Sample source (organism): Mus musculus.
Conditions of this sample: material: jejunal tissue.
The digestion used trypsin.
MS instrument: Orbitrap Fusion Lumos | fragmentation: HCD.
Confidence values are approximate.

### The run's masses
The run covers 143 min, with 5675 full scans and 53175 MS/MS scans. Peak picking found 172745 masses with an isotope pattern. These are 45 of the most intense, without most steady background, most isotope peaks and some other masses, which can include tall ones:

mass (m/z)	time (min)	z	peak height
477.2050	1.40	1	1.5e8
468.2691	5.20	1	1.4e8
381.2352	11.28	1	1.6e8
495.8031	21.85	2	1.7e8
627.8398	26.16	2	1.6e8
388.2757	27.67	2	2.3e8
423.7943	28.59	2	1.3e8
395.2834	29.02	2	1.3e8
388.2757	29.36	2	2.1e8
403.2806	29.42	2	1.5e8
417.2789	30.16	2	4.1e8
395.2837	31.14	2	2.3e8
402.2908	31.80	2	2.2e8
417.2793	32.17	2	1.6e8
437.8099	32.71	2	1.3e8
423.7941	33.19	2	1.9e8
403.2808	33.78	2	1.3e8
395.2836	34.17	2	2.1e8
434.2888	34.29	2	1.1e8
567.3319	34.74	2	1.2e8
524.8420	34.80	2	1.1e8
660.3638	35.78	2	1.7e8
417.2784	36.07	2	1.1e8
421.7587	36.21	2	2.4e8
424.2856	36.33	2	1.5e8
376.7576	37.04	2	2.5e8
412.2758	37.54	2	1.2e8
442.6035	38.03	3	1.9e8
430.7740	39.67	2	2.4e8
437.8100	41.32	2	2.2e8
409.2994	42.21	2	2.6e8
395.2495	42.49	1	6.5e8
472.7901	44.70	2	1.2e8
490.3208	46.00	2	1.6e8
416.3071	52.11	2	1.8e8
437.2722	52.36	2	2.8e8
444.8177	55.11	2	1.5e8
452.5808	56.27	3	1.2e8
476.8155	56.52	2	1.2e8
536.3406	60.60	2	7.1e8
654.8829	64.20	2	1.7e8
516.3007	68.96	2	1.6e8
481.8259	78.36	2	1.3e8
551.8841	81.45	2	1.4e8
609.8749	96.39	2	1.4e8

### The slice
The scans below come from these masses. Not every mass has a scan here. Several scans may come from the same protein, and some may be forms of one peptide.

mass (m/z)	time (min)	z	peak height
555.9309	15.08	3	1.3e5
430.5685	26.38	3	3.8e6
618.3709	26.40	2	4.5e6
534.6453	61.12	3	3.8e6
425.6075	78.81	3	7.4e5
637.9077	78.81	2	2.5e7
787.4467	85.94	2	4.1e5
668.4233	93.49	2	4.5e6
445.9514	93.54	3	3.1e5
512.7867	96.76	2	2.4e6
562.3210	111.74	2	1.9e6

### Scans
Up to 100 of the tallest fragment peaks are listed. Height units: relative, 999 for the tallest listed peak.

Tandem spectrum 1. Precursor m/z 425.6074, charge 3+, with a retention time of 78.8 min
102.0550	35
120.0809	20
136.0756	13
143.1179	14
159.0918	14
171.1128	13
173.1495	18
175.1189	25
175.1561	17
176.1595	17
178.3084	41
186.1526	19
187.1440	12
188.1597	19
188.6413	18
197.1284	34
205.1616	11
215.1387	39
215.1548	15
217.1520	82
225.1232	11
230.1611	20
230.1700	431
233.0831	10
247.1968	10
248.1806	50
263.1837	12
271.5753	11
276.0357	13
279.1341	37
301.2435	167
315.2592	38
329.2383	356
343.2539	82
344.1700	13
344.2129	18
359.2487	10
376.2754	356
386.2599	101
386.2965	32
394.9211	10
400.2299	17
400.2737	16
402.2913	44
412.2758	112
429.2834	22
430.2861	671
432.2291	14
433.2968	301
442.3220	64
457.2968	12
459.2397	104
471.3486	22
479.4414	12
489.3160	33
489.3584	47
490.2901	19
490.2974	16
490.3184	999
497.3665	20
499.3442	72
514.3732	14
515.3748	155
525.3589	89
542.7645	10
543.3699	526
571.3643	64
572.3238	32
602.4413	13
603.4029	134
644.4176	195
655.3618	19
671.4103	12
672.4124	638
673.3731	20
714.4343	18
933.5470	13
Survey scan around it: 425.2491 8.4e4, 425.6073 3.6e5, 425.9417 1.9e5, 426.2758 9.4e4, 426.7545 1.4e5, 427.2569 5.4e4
Proposed peptide: (+229.16)-VTLELGGK(+229.16) 0.98
Source protein: Aldehyde dehydrogenase 1A1 (Aldh1a1, P24549) (or a close relative)
Assignments:
102.0550 imm E
143.1179 int(LG-CO)
171.1128 int(LG)
187.1440 int(TL-CO)
188.6413 y1²⁺
197.1284 int(TL-H2O)
215.1387 int(TL)
217.1520 y2²⁺
230.1700 intact tag
301.2435 a1
329.2383 b1
359.2487 y1-NH3
376.2754 y1
402.2913 a2
412.2758 b2-H2O
430.2861 b2
433.2968 y2
490.3184 y3
515.3748 a3
525.3589 b3-H2O
543.3699 b3
603.4029 y4
644.4176 a4
672.4124 b4
714.4343 y5-H2O

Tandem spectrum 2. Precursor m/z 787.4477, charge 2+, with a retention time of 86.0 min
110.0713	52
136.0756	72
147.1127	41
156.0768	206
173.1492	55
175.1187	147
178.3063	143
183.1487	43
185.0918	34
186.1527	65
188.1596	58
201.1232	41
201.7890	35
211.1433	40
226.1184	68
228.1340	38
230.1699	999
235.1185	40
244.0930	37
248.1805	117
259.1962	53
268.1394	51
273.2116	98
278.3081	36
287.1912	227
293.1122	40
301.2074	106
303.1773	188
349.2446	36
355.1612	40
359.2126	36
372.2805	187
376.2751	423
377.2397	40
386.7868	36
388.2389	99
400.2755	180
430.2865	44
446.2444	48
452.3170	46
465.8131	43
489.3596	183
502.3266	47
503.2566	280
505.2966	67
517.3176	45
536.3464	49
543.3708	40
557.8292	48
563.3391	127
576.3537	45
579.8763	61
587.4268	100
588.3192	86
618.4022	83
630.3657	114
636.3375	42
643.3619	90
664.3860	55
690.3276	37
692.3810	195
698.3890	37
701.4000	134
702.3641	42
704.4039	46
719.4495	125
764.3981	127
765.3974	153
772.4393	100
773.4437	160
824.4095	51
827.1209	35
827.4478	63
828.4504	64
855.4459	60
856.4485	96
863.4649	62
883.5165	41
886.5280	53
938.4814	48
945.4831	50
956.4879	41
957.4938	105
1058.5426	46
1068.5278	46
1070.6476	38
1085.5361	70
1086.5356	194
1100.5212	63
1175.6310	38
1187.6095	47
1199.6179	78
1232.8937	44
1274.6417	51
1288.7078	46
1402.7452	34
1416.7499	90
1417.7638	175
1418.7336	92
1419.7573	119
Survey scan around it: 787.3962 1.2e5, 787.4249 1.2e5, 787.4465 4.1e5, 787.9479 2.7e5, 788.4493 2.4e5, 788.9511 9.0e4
Proposed peptide: (+229.16)-GLYEYTELK(+229.16) 0.99
Source protein: Aldehyde dehydrogenase 1A1 (Aldh1a1, P24549) (or a close relative)
Assignments:
136.0756 imm Y
230.1699 intact tag
259.1962 a1
287.1912 b1
372.2805 a2
376.2751 y1
400.2755 b2
489.3596 y2
563.3391 b3
618.4022 y3
664.3860 a4
692.3810 b4
719.4495 y4
827.4478 a5
828.4504 a5 iso1
855.4459 b5
938.4814 b6-H2O
956.4879 b6
1085.5361 b7

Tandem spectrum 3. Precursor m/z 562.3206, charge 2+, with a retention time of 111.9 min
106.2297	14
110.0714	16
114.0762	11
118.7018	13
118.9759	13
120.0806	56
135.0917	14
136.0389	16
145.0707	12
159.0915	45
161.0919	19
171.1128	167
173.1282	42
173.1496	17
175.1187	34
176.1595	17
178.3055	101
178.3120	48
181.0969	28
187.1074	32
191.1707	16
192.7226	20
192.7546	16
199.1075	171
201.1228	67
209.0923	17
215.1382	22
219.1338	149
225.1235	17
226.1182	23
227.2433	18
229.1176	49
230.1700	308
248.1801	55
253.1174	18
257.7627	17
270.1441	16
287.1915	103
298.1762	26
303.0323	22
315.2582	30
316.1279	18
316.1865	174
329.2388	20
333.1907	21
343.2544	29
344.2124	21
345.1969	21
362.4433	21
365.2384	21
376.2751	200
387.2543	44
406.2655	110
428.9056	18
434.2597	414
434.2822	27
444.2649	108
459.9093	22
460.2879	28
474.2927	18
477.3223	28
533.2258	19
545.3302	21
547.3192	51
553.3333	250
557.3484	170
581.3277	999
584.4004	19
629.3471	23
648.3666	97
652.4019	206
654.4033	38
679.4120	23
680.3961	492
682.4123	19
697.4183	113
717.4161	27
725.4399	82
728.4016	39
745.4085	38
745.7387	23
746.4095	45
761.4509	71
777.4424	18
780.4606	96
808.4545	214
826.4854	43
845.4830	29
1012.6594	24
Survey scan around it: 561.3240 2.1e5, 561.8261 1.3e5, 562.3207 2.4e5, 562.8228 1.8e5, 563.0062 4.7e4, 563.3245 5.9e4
Proposed peptide: (+229.16)-GFFVQPTV 0.98
Source protein: Aldehyde dehydrogenase 1A1 (Aldh1a1, P24549) (or a close relative)
Assignments:
120.0806 imm F
171.1128 int(PT-CO)
181.0969 int(PT-H2O)
199.1075 int(PT)
201.1228 y2-H2O
219.1338 y2
226.1182 int(QP)
230.1700 intact tag
287.1915 b1
298.1762 y3-H2O
316.1865 y3
406.2655 a2
434.2597 b2
553.3333 a3
581.3277 b3
652.4019 a4
680.3961 b4
780.4606 a5
808.4545 b5

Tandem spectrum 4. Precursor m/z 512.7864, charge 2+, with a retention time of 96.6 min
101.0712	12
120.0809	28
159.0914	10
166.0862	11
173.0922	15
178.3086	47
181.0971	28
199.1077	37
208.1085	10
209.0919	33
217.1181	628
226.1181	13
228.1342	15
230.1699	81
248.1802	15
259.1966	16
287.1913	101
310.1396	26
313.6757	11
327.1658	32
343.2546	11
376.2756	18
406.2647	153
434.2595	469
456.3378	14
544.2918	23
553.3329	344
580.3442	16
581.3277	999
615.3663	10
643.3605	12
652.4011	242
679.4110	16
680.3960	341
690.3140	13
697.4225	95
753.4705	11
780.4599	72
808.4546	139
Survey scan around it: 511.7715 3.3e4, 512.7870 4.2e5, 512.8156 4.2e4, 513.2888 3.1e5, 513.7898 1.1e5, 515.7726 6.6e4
Relative to scan 3, this peptide measures about 99.07 Da lighter. Shared peaks include scan 3's b1, b2, b3, b4 and b5. Moved by the same mass: that scan's y3 to 217.1181 (y2 here).
Proposed peptide: (+229.16)-GFFVQPT 0.90
Source protein: Aldehyde dehydrogenase 1A1 (Aldh1a1, P24549) (or a close relative)
Assignments:
101.0712 imm Q
120.0809 imm F
199.1077 y2-H2O
217.1181 y2
226.1181 int(QP)
228.1342 int(VQ)
230.1699 intact tag
259.1966 a1
287.1913 b1
327.1658 y3-H2O
406.2647 a2
434.2595 b2
553.3329 a3
581.3277 b3
652.4011 a4
680.3960 b4
780.4599 a5
808.4546 b5

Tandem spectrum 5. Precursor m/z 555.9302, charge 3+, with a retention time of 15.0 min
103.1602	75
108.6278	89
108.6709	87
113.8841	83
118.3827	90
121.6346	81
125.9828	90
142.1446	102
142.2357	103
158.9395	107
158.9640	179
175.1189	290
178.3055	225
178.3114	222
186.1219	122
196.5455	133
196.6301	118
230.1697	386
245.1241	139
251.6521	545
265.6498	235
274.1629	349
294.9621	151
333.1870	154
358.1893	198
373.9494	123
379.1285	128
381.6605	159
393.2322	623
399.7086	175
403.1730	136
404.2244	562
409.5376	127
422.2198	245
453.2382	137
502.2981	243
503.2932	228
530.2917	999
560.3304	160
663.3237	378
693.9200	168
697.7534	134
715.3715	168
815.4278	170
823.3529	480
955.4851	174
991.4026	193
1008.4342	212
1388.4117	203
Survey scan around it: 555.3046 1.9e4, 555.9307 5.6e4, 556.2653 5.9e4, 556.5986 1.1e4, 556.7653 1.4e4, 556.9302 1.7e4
Proposed peptide: (+229.16)-YHQGQC(+57.02)C(+57.02)VAASR 0.99
Source protein: Aldehyde dehydrogenase 1A1 (Aldh1a1, P24549)
Assignments:
175.1189 y1
230.1697 intact tag
245.1241 y2-NH3
265.6498 b2²⁺
333.1870 y3
358.1893 b4²⁺
393.2322 b1
403.1730 y7-H2O²⁺
404.2244 y4
422.2198 b5²⁺
502.2981 a2
503.2932 y5
530.2917 b2
663.3237 y6
715.3715 b4
823.3529 y7
991.4026 y9-NH3
1008.4342 y9

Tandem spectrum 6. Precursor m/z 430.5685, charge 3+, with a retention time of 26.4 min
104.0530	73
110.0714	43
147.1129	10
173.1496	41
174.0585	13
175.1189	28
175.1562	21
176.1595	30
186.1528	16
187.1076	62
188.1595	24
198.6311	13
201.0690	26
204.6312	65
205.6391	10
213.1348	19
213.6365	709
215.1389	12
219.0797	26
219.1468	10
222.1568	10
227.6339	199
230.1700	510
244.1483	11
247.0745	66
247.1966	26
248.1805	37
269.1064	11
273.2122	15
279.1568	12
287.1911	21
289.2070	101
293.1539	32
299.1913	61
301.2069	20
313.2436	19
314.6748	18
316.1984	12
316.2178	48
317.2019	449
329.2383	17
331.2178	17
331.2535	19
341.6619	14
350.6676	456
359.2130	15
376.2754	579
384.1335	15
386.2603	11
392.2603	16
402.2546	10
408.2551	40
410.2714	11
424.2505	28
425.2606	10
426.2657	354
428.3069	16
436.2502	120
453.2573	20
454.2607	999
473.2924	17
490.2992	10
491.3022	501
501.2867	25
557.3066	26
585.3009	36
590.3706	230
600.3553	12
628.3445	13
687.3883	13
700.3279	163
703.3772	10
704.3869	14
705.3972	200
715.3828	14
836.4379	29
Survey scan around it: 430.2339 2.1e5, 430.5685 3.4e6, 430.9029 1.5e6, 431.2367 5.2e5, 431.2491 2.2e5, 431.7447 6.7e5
Proposed peptide: (+229.16)-SHMDVDK(+229.16) 0.99
Source protein: Aldehyde dehydrogenase 1A1 (Aldh1a1, P24549)
Assignments:
104.0530 imm M
110.0714 imm H
219.0797 int(MD-CO)
227.6339 b2²⁺
230.1700 intact tag
247.0745 int(MD)
269.1064 int(HM)
289.2070 a1
293.1539 b3²⁺
317.2019 b1
341.6619 b4-H2O²⁺
350.6676 b4²⁺
376.2754 y1
384.1335 int(HMD)
426.2657 a2
436.2502 b2-H2O
454.2607 b2
473.2924 y2-H2O
491.3022 y2
557.3066 a3
585.3009 b3
590.3706 y3
687.3883 y4-H2O
700.3279 b4
705.3972 y4
836.4379 y5

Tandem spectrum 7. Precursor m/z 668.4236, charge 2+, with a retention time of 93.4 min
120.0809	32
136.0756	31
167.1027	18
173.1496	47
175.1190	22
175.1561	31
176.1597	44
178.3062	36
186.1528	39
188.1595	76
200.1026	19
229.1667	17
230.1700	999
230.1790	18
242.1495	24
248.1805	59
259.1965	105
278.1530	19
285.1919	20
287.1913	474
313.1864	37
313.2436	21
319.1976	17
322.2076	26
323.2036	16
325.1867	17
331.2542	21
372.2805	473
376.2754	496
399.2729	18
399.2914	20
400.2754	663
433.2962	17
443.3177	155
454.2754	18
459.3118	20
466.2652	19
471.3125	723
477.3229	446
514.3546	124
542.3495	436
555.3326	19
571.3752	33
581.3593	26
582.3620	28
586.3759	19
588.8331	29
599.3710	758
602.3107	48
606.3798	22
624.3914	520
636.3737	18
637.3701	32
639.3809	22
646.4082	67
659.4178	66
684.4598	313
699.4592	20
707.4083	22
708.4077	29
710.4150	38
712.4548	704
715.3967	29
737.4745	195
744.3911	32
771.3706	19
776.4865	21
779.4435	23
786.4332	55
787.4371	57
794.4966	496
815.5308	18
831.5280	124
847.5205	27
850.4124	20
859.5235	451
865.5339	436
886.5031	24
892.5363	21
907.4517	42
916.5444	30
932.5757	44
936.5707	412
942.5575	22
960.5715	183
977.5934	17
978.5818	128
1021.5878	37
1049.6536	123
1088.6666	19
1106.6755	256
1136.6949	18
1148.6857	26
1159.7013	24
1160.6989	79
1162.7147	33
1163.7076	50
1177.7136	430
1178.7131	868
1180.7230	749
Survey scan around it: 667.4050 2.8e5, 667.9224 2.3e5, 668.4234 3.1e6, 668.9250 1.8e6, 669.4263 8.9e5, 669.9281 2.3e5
Proposed peptide: (+229.16)-GLAAGLFTK(+229.16) 0.99
Source protein: Aldehyde dehydrogenase 1A1 (Aldh1a1, P24549)
Assignments:
120.0809 imm F
200.1026 int(AAG)
230.1700 intact tag
242.1495 int(AGL)
259.1965 a1
287.1913 b1
313.1864 int(LAAG)
372.2805 a2
376.2754 y1
400.2754 b2
443.3177 a3
459.3118 y2-H2O
471.3125 b3
477.3229 y2
514.3546 a4
542.3495 b4
571.3752 a5
581.3593 b5-H2O
599.3710 b5
606.3798 y3-H2O
624.3914 y3
659.4178 precursor-H2O²⁺
684.4598 a6
712.4548 b6
737.4745 y4
776.4865 y5-H2O
794.4966 y5
831.5280 a7
847.5205 y6-H2O
859.5235 b7
865.5339 y6
932.5757 a8
936.5707 y7
942.5575 b8-H2O
960.5715 b8
1049.6536 y8

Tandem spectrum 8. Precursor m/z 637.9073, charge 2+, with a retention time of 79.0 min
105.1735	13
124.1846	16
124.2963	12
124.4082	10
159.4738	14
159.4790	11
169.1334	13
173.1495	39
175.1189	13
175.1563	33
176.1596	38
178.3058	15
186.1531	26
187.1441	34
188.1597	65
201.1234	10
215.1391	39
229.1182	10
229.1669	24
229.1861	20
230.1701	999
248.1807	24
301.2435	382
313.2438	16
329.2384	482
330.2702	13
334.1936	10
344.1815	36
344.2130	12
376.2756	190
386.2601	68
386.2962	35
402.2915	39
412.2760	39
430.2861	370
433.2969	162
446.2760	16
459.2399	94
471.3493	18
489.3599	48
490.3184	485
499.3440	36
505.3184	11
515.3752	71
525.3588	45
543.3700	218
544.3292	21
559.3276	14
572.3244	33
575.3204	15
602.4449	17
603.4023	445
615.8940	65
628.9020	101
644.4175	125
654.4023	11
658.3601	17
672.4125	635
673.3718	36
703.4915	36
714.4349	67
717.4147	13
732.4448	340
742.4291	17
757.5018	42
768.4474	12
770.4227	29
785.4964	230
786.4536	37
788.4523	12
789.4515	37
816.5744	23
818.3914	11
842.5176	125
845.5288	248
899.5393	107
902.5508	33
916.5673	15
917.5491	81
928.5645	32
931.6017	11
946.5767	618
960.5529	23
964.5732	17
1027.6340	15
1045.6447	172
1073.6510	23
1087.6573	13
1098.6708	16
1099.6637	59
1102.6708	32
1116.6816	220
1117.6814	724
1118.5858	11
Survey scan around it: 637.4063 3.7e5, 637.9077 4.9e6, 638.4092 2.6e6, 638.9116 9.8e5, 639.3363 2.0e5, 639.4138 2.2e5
The same neutral mass as scan 1, at another charge and at about the same time. Recurring here: that scan's b1, b2, b3, b4, y1, y2, y3 and y4.
Proposed peptide: (+229.16)-VTLELGGK(+229.16) 0.99
Source protein: Aldehyde dehydrogenase 1A1 (Aldh1a1, P24549) (or a close relative)
Assignments:
187.1441 int(TL-CO)
215.1391 int(TL)
230.1701 intact tag
301.2435 a1
329.2384 b1
344.1815 int(TLE)
376.2756 y1
402.2915 a2
412.2760 b2-H2O
430.2861 b2
433.2969 y2
490.3184 y3
515.3752 a3
525.3588 b3-H2O
543.3700 b3
603.4023 y4
628.9020 precursor-H2O²⁺
644.4175 a4
654.4023 b4-H2O
672.4125 b4
714.4349 y5-H2O
732.4448 y5
757.5018 a5
785.4964 b5
842.5176 b6
845.5288 y6
899.5393 b7
928.5645 y7-H2O
946.5767 y7

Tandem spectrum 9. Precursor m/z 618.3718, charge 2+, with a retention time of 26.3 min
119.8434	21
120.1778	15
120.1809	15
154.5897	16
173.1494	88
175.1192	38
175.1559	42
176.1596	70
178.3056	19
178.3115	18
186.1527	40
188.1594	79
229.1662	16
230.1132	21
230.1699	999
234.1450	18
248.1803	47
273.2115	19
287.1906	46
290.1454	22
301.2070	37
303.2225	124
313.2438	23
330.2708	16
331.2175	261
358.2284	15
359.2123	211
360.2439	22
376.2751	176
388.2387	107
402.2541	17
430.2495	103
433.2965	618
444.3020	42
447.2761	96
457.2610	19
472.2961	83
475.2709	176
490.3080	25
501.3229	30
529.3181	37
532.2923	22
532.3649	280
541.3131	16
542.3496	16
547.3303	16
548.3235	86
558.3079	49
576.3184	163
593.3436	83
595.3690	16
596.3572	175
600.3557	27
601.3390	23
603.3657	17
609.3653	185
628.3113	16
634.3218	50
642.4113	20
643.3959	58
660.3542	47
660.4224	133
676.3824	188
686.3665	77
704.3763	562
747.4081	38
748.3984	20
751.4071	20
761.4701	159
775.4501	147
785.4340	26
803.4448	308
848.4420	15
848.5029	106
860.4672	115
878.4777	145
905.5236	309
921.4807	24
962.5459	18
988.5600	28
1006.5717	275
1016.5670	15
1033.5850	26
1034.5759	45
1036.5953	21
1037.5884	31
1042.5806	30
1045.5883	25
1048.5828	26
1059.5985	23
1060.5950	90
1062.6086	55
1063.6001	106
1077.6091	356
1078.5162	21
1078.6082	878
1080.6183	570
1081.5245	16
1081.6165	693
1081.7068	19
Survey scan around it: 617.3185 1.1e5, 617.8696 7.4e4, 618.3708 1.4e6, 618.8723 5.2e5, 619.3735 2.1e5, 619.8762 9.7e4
Proposed peptide: (+229.16)-TGSTQVGK(+229.16) 0.99
Source protein: Aldehyde dehydrogenase 1A1 (Aldh1a1, P24549) (or a close relative)
Assignments:
230.1699 intact tag
303.2225 a1
331.2175 b1
360.2439 a2
376.2751 y1
388.2387 b2
433.2965 y2
447.2761 a3
457.2610 b3-H2O
475.2709 b3
532.3649 y3
548.3235 a4
558.3079 b4-H2O
576.3184 b4
609.3653 precursor-H2O²⁺
642.4113 y4-H2O
643.3959 y4-NH3
660.4224 y4
676.3824 a5
686.3665 b5-H2O
704.3763 b5
761.4701 y5
775.4501 a6
785.4340 b6-H2O
803.4448 b6
848.5029 y6
860.4672 b7
905.5236 y7

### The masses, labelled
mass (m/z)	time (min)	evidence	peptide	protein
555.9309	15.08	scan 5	(+229.16)-YHQGQC(+57.02)C(+57.02)VAASR	Aldh1a1
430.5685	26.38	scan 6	(+229.16)-SHMDVDK(+229.16)	Aldh1a1
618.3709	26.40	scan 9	(+229.16)-TGSTQVGK(+229.16)	Aldh1a1 (or a close relative)
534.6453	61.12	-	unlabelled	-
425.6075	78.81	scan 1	(+229.16)-VTLELGGK(+229.16)	Aldh1a1 (or a close relative)
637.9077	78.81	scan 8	(+229.16)-VTLELGGK(+229.16)	Aldh1a1 (or a close relative)
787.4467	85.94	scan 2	(+229.16)-GLYEYTELK(+229.16)	Aldh1a1 (or a close relative)
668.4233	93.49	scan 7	(+229.16)-GLAAGLFTK(+229.16)	Aldh1a1
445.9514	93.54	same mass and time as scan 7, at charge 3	(+229.16)-GLAAGLFTK(+229.16)	Aldh1a1
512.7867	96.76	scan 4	(+229.16)-GFFVQPT	Aldh1a1 (or a close relative)
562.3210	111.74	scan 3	(+229.16)-GFFVQPTV	Aldh1a1 (or a close relative)

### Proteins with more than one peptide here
- Scans 1, 2, 3, 4, 5, 6, 7, 8 and 9: 8 peptides of Aldehyde dehydrogenase 1A1 (Aldh1a1, P24549). These scans cover residues 235-241, 245-252, 266-273, 297-308, 379-386, 427-435 and 482-490 of its 501 residues. 5 of the peptides could also come from a close relative.